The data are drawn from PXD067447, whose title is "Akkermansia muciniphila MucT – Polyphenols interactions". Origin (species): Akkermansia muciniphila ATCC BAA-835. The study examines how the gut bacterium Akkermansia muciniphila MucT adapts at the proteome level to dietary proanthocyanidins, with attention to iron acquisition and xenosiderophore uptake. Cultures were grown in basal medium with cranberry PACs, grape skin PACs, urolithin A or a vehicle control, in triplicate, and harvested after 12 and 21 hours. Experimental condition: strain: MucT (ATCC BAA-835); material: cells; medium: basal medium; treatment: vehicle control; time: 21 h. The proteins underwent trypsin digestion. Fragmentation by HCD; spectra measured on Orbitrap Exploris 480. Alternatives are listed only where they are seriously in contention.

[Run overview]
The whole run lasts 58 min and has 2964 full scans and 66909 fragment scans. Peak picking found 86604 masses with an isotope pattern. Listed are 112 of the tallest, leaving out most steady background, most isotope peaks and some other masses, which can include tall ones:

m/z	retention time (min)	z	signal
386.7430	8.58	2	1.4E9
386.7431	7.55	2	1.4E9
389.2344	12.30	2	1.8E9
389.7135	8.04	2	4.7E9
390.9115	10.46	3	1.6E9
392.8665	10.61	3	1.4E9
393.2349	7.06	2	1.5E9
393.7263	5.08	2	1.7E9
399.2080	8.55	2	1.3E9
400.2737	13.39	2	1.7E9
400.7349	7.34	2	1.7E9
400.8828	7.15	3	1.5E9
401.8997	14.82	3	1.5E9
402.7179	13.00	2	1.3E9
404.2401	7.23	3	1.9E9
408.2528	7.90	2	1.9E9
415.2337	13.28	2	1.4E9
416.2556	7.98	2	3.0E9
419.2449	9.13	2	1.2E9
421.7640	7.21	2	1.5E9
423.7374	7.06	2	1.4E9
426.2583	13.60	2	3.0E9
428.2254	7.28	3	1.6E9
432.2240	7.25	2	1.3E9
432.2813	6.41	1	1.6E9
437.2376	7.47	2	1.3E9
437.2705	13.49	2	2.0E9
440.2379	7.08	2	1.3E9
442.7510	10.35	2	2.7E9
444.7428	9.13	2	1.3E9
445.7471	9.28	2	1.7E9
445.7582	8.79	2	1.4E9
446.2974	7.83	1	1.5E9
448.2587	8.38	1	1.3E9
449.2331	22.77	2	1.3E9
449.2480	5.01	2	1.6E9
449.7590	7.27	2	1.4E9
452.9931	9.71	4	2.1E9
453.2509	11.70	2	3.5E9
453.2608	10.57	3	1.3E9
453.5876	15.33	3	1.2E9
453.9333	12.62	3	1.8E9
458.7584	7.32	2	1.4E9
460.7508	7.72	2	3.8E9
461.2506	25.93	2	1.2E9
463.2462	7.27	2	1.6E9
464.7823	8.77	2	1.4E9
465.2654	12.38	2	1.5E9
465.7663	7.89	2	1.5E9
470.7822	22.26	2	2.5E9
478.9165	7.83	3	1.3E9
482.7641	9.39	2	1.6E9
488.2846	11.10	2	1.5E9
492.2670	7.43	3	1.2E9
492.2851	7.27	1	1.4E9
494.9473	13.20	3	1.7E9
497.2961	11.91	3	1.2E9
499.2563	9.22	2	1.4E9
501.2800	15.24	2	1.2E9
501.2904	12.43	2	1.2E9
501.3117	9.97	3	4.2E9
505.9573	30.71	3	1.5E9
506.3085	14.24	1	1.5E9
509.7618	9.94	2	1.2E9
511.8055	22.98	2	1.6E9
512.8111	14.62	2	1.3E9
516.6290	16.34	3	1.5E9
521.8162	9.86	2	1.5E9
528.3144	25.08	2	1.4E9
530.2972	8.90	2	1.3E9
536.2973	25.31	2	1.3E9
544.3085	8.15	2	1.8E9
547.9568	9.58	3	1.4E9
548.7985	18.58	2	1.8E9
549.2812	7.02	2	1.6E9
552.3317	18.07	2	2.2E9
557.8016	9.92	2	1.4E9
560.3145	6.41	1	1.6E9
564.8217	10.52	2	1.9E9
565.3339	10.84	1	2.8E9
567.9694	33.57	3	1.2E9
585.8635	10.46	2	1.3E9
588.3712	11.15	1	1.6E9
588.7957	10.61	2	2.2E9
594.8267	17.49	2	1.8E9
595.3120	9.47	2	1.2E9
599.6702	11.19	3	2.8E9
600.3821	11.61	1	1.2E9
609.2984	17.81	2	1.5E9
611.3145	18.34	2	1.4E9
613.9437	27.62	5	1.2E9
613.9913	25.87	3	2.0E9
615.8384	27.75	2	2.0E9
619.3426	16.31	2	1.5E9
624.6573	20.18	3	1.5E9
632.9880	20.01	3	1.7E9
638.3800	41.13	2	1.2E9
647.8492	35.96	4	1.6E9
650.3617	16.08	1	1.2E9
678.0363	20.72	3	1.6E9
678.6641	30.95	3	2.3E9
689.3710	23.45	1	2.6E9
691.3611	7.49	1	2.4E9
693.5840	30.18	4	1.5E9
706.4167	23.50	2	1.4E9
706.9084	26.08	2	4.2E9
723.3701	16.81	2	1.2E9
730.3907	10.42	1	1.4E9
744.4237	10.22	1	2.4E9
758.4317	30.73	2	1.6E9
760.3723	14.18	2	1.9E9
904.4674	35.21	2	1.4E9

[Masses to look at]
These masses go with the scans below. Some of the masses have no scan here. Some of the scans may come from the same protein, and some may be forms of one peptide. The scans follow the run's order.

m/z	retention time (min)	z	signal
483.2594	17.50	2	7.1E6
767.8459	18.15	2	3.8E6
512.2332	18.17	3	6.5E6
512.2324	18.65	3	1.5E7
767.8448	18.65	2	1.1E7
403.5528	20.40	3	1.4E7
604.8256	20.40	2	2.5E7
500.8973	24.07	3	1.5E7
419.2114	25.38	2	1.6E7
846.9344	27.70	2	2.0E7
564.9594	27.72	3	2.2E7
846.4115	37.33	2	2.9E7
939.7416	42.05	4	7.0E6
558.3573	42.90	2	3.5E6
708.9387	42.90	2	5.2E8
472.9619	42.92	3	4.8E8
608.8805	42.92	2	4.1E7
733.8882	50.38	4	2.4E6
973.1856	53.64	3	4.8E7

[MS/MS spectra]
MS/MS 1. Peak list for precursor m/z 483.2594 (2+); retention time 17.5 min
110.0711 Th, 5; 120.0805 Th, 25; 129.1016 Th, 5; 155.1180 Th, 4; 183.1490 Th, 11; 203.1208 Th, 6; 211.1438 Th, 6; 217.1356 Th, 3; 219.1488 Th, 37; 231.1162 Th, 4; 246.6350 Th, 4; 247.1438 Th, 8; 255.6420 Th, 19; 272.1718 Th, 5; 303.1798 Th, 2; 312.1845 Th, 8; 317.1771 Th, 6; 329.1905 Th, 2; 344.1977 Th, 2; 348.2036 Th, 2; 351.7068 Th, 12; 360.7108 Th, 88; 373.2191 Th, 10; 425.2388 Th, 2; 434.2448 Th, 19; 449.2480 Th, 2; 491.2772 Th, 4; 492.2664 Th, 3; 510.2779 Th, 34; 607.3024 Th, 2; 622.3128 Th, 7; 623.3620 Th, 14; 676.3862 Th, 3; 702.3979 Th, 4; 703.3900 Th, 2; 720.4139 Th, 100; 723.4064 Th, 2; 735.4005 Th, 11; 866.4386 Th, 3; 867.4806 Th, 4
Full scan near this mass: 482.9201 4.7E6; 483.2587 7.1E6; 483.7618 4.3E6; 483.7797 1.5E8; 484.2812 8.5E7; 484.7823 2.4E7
Possible sequences:
1. VMLMGMRK (prob. 0.90)
Fragment assignments: 735.4005 (y6), 622.3128 (y5), 203.1208 (a2), 129.1016 (y1-H2O), 491.2772 (y4), 231.1162 (b2), 866.4386 (y7), 344.1977 (b3)
Probable co-eluting peptide: VFPLHTPR, 2+, precursor 483.78. Ions: 247.1438 (b2), 272.1718 (y2), 373.2191 (y3), 510.2779 (y4), 623.3620 (y5), 720.4139 (y6), 867.4806 (y7)

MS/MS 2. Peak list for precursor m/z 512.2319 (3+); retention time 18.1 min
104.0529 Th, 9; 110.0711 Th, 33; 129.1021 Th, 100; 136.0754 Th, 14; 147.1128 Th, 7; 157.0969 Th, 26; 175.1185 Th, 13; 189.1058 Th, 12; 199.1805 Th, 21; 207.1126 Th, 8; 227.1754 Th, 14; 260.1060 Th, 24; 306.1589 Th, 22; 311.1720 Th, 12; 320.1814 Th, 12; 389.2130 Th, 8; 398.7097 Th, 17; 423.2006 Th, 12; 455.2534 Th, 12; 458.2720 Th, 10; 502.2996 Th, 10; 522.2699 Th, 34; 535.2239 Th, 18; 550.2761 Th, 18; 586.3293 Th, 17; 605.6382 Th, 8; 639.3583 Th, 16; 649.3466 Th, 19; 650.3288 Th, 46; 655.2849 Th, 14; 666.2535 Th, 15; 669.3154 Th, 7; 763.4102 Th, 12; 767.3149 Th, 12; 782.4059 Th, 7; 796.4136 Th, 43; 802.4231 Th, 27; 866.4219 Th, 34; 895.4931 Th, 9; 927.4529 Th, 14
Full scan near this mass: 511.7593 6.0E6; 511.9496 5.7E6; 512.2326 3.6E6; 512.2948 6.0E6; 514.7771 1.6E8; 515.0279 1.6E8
Possible sequences:
1. IAHM(+15.99)GELTMNDMR (prob. 0.90)
Fragment assignments: 110.0711 (immonium H), 306.1589 (y2), 535.2239 (y4), 655.2849 (b6), 175.1185 (y1), 767.3149 (y6), 104.0529 (immonium M)
Probable co-eluting peptide: GVCLQVM(+15.99)TR, 2+, precursor 511.76. Ions: 157.0969 (b2), 260.1060 (b3), 423.2006 (y3), 522.2699 (y4), 650.3288 (y5), 763.4102 (y6), 866.4219 (y7)

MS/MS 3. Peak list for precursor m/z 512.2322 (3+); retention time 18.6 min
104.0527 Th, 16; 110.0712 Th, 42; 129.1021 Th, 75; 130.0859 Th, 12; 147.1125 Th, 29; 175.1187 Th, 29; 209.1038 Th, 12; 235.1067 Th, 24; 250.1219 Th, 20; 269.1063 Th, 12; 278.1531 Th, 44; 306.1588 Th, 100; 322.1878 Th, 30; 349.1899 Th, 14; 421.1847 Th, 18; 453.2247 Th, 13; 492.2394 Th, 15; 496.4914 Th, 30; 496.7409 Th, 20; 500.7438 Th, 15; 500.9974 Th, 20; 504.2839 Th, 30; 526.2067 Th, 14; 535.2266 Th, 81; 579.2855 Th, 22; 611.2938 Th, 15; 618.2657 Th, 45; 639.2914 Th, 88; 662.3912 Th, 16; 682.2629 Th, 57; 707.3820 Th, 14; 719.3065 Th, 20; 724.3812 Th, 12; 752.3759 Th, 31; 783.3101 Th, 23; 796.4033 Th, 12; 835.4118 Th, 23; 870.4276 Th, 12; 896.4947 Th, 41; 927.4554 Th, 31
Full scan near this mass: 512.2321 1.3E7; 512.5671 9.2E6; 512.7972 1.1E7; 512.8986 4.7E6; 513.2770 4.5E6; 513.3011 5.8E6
Same precursor as scan 2. A modification may sit on another residue here, which would move the fragments between the two sites. Shared peaks include that scan's y1, y2 and y4.
Possible sequences:
1. IAHMGELTM(+15.99)NDMR (prob. 0.99)
Fragment assignments: 306.1588 (y2), 639.2914 (b6), 535.2266 (y4), 682.2629 (y5), 618.2657 (y5-CH4SO), 110.0712 (immonium H), 752.3759 (b7), 322.1878 (b3), 175.1187 (y1), 783.3101 (y6), 835.4118 (b8-H2O), 421.1847 (y3), 104.0527 (immonium M), 492.2394 (b5-H2O), 611.2938 (a6), 453.2247 (b4), 209.1038 (int(AH)), 269.1063 (int(HM)), 724.3812 (a7)

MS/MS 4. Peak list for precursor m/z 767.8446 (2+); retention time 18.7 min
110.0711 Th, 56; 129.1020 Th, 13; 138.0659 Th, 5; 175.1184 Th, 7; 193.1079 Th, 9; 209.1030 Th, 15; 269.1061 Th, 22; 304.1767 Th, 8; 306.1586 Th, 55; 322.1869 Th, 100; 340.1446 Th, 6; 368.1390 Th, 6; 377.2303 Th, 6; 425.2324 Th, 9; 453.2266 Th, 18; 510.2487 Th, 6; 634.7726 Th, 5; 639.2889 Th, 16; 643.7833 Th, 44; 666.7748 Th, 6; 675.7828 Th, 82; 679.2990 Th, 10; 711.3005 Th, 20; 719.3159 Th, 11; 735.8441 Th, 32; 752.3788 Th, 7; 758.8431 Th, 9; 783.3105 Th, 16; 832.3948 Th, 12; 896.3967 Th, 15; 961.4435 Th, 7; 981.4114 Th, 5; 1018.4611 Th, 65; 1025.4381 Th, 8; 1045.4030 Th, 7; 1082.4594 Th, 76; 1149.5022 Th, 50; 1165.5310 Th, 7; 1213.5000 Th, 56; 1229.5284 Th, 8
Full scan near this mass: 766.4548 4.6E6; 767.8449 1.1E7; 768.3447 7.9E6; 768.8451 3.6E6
Same neutral mass as scan 3, at another charge and at about the same time. The peaks in common include scan 3's b3, b4, b6, b7, y1, y2 and y6.
Possible sequences:
1. IAHMGELTM(+15.99)NDMR (prob. 0.99)
Fragment assignments: 322.1869 (b3), 675.7828 (y11^2+), 1082.4594 (y9), 1018.4611 (y9-CH4SO), 1213.5000 (y10), 110.0711 (immonium H), 306.1586 (y2), 1149.5022 (y10-CH4SO), 643.7833 (y11-CH4SO^2+), 735.8441 (parent-CH4SO^2+), 269.1061 (int(HM)), 711.3005 (y12^2+), 453.2266 (b4), 639.2889 (b6), 783.3105 (y6), 896.3967 (y7), 209.1030 (int(AH)), 832.3948 (y7-CH4SO), 719.3159 (y6-CH4SO), 679.2990 (y12-CH4SO^2+), 758.8431 (parent-H2O^2+), 425.2324 (a4), 1025.4381 (y8), 304.1767 (b3-H2O), 1229.5284 (b11), 1165.5310 (b11-CH4SO), 961.4435 (y8-CH4SO), 752.3788 (b7), 175.1184 (y1), 510.2487 (b5), 666.7748 (y11-H2O^2+), 340.1446 (int(AHM))

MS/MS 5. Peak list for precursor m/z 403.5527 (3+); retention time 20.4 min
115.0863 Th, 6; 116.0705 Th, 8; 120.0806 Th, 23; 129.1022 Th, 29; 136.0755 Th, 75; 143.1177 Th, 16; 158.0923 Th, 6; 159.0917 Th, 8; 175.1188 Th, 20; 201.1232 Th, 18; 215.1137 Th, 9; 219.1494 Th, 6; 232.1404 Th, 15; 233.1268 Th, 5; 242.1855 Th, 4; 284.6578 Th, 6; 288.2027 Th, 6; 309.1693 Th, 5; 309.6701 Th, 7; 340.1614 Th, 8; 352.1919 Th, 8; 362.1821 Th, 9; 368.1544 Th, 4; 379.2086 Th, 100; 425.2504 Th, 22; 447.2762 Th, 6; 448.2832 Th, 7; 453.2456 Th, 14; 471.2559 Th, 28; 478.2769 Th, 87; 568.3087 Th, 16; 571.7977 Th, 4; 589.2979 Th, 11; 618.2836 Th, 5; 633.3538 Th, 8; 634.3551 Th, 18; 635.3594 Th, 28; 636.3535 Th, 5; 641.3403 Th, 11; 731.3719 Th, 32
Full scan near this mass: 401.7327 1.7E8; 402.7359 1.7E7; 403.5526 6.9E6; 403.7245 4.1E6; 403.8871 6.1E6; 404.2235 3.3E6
Possible sequences:
1. LKGGDPYVFGR (prob. 0.98)
Fragment assignments: 379.2086 (y3), 478.2769 (y4), 136.0755 (immonium Y), 731.3719 (b7), 471.2559 (b5), 120.0806 (immonium F), 175.1188 (y1), 568.3087 (b6), 232.1404 (y2), 453.2456 (b5-H2O), 641.3403 (y5), 362.1821 (y3-NH3), 215.1137 (y2-NH3), 158.0923 (y1-NH3), 284.6578 (b6^2+), 242.1855 (b2)

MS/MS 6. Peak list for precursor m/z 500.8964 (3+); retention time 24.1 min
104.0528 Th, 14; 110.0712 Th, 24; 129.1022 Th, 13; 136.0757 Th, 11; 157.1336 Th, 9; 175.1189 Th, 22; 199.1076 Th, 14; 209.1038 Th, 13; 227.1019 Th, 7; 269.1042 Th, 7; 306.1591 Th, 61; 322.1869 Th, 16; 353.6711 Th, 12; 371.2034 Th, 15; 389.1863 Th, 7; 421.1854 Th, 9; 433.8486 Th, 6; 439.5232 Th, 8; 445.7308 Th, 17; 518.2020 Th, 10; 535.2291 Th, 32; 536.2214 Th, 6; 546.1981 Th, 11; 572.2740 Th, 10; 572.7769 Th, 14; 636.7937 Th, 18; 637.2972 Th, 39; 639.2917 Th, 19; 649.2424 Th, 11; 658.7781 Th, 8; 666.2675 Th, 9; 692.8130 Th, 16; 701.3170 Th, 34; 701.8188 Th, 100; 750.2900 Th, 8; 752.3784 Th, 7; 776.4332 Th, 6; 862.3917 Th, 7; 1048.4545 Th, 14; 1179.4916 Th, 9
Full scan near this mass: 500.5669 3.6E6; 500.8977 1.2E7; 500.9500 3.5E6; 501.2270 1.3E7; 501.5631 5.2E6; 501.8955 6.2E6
Compared with scan 2, the neutral mass is about 34.01 Da lighter. Recurring here: scan 2's y1, y2 and y4.
Possible sequences:
1. IAHMGELT(-18.01)MNDMR (prob. 0.90)
Fragment assignments: 306.1591 (y2), 535.2291 (y4), 110.0712 (immonium H), 175.1189 (y1), 639.2917 (b6), 322.1869 (b3), 104.0528 (immonium M), 1048.4545 (y9), 209.1038 (int(AH)), 649.2424 (y5-NH3), 518.2020 (y4-NH3), 421.1854 (y3), 157.1336 (a2), 1179.4916 (y10), 666.2675 (y5), 439.5232 (y11^3+), 658.7781 (y11^2+), 752.3784 (b7), 862.3917 (y7), 269.1042 (int(HM))

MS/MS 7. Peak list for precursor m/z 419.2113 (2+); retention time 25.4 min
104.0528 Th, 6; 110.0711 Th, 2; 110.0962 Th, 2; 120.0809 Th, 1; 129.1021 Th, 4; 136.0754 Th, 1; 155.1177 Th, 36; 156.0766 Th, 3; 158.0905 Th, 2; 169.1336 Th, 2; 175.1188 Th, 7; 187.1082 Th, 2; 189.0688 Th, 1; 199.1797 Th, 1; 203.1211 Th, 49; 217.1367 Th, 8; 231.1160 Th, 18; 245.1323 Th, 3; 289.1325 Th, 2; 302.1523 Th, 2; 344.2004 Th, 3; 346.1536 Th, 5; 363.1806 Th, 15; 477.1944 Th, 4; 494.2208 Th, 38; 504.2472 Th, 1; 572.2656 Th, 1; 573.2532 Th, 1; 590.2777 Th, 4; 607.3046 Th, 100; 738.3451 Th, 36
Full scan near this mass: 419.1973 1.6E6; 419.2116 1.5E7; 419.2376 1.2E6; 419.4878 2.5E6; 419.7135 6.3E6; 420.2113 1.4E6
Against scan 1, this peptide measures about 128.10 Da lighter. Recurring here: scan 1's b2 and b3. Moved by the same mass: that scan's y4 to 363.1806 (y3 here), y5 to 494.2208 (y4 here), y6 to 607.3046 (y5 here), y7 to 738.3451 (y6 here).
Possible sequences:
1. VMLMGMR (prob. 0.99)
Fragment assignments: 607.3046 (y5), 203.1211 (a2), 494.2208 (y4), 738.3451 (y6), 231.1160 (b2), 363.1806 (y3), 217.1367 (int(ML-CO)), 175.1188 (y1), 104.0528 (immonium M), 346.1536 (y3-NH3), 477.1944 (y4-NH3), 590.2777 (y5-NH3), 245.1323 (int(ML)), 344.2004 (b3), 302.1523 (int(LMG)), 289.1325 (y2-NH3), 158.0905 (y1-NH3), 189.0688 (int(MG))

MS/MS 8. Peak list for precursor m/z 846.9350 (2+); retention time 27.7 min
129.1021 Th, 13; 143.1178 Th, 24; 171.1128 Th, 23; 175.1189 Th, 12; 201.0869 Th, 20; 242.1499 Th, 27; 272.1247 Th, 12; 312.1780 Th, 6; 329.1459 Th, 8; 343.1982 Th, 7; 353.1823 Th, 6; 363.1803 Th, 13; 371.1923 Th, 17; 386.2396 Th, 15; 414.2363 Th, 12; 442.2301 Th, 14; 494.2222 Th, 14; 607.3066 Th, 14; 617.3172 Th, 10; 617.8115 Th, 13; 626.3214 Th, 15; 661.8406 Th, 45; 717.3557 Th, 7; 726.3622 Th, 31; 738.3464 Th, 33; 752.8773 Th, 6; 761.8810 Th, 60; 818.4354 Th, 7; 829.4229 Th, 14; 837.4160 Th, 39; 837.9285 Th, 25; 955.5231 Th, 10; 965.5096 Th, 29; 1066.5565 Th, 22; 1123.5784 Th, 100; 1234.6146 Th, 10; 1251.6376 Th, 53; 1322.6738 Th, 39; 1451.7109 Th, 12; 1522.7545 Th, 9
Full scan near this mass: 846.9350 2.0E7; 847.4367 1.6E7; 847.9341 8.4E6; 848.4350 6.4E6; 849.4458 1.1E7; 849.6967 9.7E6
Relative to scan 7, the neutral mass is about 855.45 Da heavier. Recurring here: scan 7's y1, y3, y4, y5 and y6.
Possible sequences:
1. GIAEAQGTKVMLMGMR (prob. 0.99)
Fragment assignments: 1123.5784 (y10), 761.8810 (y14^2+), 1251.6376 (y11), 661.8406 (y12^2+), 1322.6738 (y12), 837.4160 (y7), 738.3464 (y6), 726.3622 (y13^2+), 965.5096 (y8), 242.1499 (b3), 837.9285 (parent-H2O^2+), 143.1178 (a2), 171.1128 (b2), 1066.5565 (y9), 201.0869 (int(AE)), 371.1923 (b4), 626.3214 (y11^2+), 386.2396 (int(GTKV)), 607.3066 (y5), 494.2222 (y4), 442.2301 (b5), 617.8115 (y11-NH3^2+), 363.1803 (y3), 175.1189 (y1), 1451.7109 (y13), 414.2363 (a5), 272.1247 (int(AEA)), 1234.6146 (y11-NH3), 955.5231 (b10), 617.3172 (y11-H2O^2+), 1522.7545 (y14), 329.1459 (int(EAQ)), 717.3557 (y13-H2O^2+), 343.1982 (a4), 752.8773 (y14-H2O^2+), 353.1823 (b4-H2O)

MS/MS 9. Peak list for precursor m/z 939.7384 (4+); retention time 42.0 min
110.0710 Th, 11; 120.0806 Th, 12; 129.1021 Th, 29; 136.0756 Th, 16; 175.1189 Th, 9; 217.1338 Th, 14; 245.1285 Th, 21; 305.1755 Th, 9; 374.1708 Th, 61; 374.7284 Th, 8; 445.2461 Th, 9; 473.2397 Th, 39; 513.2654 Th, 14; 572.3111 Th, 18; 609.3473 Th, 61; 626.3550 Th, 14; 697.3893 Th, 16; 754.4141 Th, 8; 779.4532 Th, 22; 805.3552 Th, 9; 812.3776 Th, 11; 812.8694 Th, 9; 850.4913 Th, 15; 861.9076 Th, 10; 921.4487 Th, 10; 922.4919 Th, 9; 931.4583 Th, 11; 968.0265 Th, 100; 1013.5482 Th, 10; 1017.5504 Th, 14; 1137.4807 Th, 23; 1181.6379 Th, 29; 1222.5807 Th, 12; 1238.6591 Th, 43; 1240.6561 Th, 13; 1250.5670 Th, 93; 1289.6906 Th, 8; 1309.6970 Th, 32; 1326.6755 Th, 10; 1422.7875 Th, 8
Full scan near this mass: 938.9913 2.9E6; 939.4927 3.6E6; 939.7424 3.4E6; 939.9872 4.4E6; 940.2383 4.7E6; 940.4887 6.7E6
Possible sequences:
1. GGEEADALHEAGIPFEVVPGVTSAIAGPAYAGIPVTHR (prob. 0.90)
Fragment assignments: 968.0265 (y20^2+), 1250.5670 (b13), 374.1708 (int(PFE)), 609.3473 (y5), 1238.6591 (y12), 473.2397 (int(PFEV)), 1309.6970 (y13), 1181.6379 (y11), 1137.4807 (b12), 779.4532 (y7), 245.1285 (int(PF)), 572.3111 (int(PFEVV)), 136.0756 (immonium Y), 850.4913 (y8), 217.1338 (int(PF-CO)), 513.2654 (int(PGVTSA)), 1017.5504 (y21^2+), 120.0806 (immonium F), 812.3776 (b16^2+), 110.0710 (immonium H), 861.9076 (b17^2+), 1013.5482 (y9), 305.1755 (y5^2+), 175.1189 (y1), 1422.7875 (y14)

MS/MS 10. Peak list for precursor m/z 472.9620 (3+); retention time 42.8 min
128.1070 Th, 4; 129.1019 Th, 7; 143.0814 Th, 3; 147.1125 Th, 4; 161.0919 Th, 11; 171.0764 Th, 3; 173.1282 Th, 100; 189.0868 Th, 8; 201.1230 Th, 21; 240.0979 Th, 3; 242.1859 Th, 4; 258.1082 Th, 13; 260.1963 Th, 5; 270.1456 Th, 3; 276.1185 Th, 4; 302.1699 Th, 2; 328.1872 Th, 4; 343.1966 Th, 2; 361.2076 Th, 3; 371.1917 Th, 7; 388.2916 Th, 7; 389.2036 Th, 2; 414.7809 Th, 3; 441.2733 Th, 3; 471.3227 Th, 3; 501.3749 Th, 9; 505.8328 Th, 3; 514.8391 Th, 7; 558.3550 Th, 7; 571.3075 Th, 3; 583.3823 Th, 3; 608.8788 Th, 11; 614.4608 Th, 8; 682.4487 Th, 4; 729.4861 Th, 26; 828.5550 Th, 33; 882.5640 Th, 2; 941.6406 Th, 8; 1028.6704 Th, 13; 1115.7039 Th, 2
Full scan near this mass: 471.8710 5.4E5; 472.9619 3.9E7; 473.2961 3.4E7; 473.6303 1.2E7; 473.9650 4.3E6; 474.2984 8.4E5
Possible sequences:
1. SITSSIVDILKLK (prob. 0.99)
Fragment assignments: 173.1282 (a2), 828.5550 (y7), 729.4861 (y6), 201.1230 (b2), 258.1082 (int(TSS-H2O)), 1028.6704 (y9), 608.8788 (y11^2+), 161.0919 (int(TS-CO)), 501.3749 (y4), 941.6406 (y8), 189.0868 (int(TS)), 614.4608 (y5), 129.1019 (y1-H2O), 388.2916 (y3), 558.3550 (y10^2+), 371.1917 (b4-H2O), 514.8391 (y9^2+), 260.1963 (y2), 242.1859 (y2-H2O), 276.1185 (int(TSS)), 147.1125 (y1), 328.1872 (int(IVD)), 171.0764 (int(TS-H2O)), 414.7809 (y7^2+), 471.3227 (y8^2+), 441.2733 (int(IVDI)), 361.2076 (a4), 505.8328 (y9-H2O^2+), 571.3075 (b6-H2O), 302.1699 (b3), 389.2036 (b4), 1115.7039 (y10)

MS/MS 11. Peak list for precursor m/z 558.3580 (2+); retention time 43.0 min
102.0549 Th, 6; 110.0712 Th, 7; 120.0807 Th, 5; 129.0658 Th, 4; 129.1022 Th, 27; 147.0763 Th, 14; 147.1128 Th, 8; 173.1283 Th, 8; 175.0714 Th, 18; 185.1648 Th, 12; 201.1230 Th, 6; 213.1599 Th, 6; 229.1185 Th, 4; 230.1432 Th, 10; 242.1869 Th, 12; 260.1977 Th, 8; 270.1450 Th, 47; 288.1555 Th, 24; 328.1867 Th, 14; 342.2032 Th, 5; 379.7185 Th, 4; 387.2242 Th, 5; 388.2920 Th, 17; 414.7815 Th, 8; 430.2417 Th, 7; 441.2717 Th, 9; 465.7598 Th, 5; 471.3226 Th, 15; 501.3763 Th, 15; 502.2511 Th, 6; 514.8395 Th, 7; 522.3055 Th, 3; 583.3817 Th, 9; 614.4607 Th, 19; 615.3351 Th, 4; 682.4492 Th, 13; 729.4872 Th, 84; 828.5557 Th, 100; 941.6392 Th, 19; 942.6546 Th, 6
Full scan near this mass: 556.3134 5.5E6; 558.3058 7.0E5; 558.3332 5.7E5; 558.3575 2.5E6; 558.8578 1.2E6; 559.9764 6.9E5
Against scan 10, the neutral mass is about 301.16 Da lighter. The two peak together, so the shorter may have broken off the longer in the ion source. Recurring here: scan 10's y4, y5, y6, y7, y7^2+, y8, y8^2+ and y9^2+.
Possible sequences:
1. SSIVDILKLK (prob. 0.99)
Fragment assignments: 828.5557 (y7), 729.4872 (y6), 270.1450 (b3-H2O), 129.1022 (y1-H2O), 288.1555 (b3), 614.4607 (y5), 941.6392 (y8), 175.0714 (b2), 388.2920 (y3), 471.3226 (y8^2+), 501.3763 (y4), 328.1867 (int(IVD)), 147.0763 (a2), 242.1869 (y2-H2O), 185.1648 (int(IV-CO)), 441.2717 (int(IVDI)), 147.1128 (y1), 173.1283 (int(SI-CO)), 260.1977 (y2), 414.7815 (y7^2+), 514.8395 (y9^2+), 201.1230 (int(SI)), 502.2511 (b5), 213.1599 (int(IV)), 342.2032 (int(DIL)), 387.2242 (b4), 229.1185 (int(DI)), 615.3351 (b6)

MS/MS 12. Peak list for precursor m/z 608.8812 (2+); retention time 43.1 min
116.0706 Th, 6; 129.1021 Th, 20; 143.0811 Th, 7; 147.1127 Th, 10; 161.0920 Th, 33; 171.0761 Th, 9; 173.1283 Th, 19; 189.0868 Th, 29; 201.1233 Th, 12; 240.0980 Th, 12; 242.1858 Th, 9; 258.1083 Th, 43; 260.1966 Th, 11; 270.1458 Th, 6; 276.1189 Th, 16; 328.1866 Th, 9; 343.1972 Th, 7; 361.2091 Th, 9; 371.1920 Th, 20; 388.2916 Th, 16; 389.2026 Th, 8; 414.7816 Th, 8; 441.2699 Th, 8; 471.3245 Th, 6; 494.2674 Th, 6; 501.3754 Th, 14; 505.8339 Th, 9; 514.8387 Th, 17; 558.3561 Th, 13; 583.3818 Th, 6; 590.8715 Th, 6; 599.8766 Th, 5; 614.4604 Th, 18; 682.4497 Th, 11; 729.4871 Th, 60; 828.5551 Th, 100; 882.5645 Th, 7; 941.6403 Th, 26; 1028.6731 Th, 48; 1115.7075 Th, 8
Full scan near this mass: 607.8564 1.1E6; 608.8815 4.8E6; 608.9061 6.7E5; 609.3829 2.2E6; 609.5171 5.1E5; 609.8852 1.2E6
Against scan 11, the neutral mass is about 101.05 Da heavier. The two peak together, so the shorter may have broken off the longer in the ion source. The peaks in common include scan 11's y4, y5, y6, y7, y7^2+, y8, y8^2+ and y9^2+. Shifted by that mass: scan 11's b2 to 276.1189 (b3 here), b3 to 389.2026 (b4 here).
Possible sequences:
1. TSSIVDILKLK (prob. 0.99)
Fragment assignments: 828.5551 (y7), 729.4871 (y6), 1028.6731 (y9), 258.1083 (b3-H2O), 161.0920 (a2), 189.0868 (b2), 941.6403 (y8), 129.1021 (y1-H2O), 371.1920 (b4-H2O), 173.1283 (int(SI-CO)), 614.4604 (y5), 514.8387 (y9^2+), 388.2916 (y3), 276.1189 (b3), 501.3754 (y4), 558.3561 (y10^2+), 201.1233 (int(SI)), 260.1966 (y2), 147.1127 (y1), 328.1866 (int(IVD)), 361.2091 (a4), 242.1858 (y2-H2O), 505.8339 (y9-H2O^2+), 171.0761 (b2-H2O), 389.2026 (b4), 441.2699 (int(IVDI)), 414.7816 (y7^2+), 1115.7075 (y10), 471.3245 (y8^2+), 599.8766 (parent-H2O^2+)

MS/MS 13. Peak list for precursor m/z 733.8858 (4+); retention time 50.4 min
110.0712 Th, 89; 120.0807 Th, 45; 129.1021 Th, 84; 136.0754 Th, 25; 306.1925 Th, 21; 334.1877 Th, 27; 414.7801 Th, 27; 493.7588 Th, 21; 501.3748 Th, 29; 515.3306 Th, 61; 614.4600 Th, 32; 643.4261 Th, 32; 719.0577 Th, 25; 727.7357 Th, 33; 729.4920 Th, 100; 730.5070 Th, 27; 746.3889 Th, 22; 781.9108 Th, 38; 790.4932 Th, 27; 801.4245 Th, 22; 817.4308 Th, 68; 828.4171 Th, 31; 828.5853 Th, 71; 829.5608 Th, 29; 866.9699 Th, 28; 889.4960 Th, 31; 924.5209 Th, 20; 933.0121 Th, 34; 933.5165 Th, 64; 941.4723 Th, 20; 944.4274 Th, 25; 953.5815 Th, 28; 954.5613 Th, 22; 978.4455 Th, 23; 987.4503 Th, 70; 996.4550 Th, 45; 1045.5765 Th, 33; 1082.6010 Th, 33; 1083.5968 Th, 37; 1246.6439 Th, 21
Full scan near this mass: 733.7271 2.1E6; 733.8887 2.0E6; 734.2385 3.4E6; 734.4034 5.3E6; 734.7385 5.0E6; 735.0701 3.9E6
Possible sequences:
1. IAHMGELTM(+15.99)NDMRSITSSIVDILKLK (prob. 0.20)
2. IAHM(+15.99)GELTMNDMRSITSSIVDILKLK (prob. 0.20)
3. IAHMGELTMNDM(+15.99)RSITSSIVDILKLK (prob. 0.20)
Fragment assignments, assuming the first: 729.4920 (y6), 110.0712 (immonium H), 129.1021 (y1-H2O), 987.4503 (b18-H2O^2+), 996.4550 (b18^2+), 727.7357 (y19^3+), 614.4600 (y5), 501.3748 (y4), 414.7801 (y7^2+), 944.4274 (b17-NH3^2+)

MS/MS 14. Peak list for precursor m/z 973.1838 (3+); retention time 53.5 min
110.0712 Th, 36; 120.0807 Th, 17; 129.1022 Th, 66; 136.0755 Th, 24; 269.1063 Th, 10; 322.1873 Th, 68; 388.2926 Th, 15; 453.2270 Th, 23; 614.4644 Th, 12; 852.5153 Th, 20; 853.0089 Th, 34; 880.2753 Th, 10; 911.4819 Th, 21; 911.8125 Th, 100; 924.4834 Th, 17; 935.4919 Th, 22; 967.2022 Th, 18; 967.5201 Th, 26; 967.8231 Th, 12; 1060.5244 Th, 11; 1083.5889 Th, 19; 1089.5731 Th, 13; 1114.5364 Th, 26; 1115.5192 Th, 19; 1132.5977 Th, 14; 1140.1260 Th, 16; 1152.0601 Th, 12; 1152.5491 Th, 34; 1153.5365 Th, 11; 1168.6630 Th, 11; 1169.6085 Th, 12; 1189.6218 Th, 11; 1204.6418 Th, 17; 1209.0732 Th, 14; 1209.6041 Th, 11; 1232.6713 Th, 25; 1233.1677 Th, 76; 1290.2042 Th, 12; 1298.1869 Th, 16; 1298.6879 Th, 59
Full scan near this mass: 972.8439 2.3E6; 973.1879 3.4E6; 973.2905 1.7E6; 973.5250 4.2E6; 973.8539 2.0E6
Possible sequences:
1. IAHMGELTMDDMRSITSSIVDILKLK (prob. 0.90)
Fragment assignments: 911.8125 (y24^3+), 1233.1677 (y22^2+), 322.1873 (b3), 129.1022 (y1-H2O), 1298.6879 (y23^2+), 110.0712 (immonium H), 1152.5491 (b21^2+), 967.5201 (y17^2+), 453.2270 (b4), 935.4919 (y25^3+), 852.5153 (y15^2+), 1083.5889 (y19^2+), 1204.6418 (y21^2+), 1140.1260 (y20^2+), 388.2926 (y3), 1209.0732 (b22^2+), 614.4644 (y5), 269.1063 (int(HM))

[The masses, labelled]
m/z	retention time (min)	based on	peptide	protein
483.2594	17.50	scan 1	VMLMGMRK	uroporphyrinogen-III C-methyltransferase (B2UQJ4)
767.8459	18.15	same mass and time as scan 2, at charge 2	IAHM(+15.99)GELTMNDMR	Alanine--glyoxylate transaminase (B2UQ05)
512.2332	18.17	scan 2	IAHM(+15.99)GELTMNDMR	Alanine--glyoxylate transaminase (B2UQ05)
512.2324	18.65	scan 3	IAHMGELTM(+15.99)NDMR	Alanine--glyoxylate transaminase (B2UQ05)
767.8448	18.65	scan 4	IAHMGELTM(+15.99)NDMR	Alanine--glyoxylate transaminase (B2UQ05)
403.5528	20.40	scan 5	LKGGDPYVFGR	uroporphyrinogen-III C-methyltransferase (B2UQJ4)
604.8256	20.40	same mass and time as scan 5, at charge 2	LKGGDPYVFGR	uroporphyrinogen-III C-methyltransferase (B2UQJ4)
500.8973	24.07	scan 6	IAHMGELT(-18.01)MNDMR	Alanine--glyoxylate transaminase (B2UQ05)
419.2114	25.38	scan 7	VMLMGMR	uroporphyrinogen-III C-methyltransferase (B2UQJ4)
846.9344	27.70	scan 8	GIAEAQGTKVMLMGMR	uroporphyrinogen-III C-methyltransferase (B2UQJ4)
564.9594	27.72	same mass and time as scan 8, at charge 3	GIAEAQGTKVMLMGMR	uroporphyrinogen-III C-methyltransferase (B2UQJ4)
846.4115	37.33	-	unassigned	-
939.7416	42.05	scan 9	GGEEADALHEAGIPFEVVPGVTSAIAGPAYAGIPVTHR	uroporphyrinogen-III C-methyltransferase (B2UQJ4)
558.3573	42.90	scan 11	SSIVDILKLK	Alanine--glyoxylate transaminase (B2UQ05)
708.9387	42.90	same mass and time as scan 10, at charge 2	SITSSIVDILKLK	Alanine--glyoxylate transaminase (B2UQ05)
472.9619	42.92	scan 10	SITSSIVDILKLK	Alanine--glyoxylate transaminase (B2UQ05)
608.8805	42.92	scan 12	TSSIVDILKLK	Alanine--glyoxylate transaminase (B2UQ05)
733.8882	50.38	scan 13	IAHMGELTM(+15.99)NDMRSITSSIVDILKLK (only a guess)	Alanine--glyoxylate transaminase (B2UQ05), if the peptide is right
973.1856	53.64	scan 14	IAHMGELTMDDMRSITSSIVDILKLK	Alanine--glyoxylate transaminase (B2UQ05) (or a close relative)

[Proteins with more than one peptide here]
- Scans 1, 5, 7, 8 and 9: 5 peptides of uroporphyrinogen-III C-methyltransferase (Amuc_0896, B2UQJ4). These scans cover residues 87-135 and 161-177 of its 506 residues.
- Scans 2, 3, 4, 6, 10, 11, 12 and 14: 5 peptides of Alanine--glyoxylate transaminase (Amuc_0703, B2UQ05). These scans cover residues 332-357 of its 357 residues. 1 of the peptides could also come from a close relative. Scan 13 may belong here too.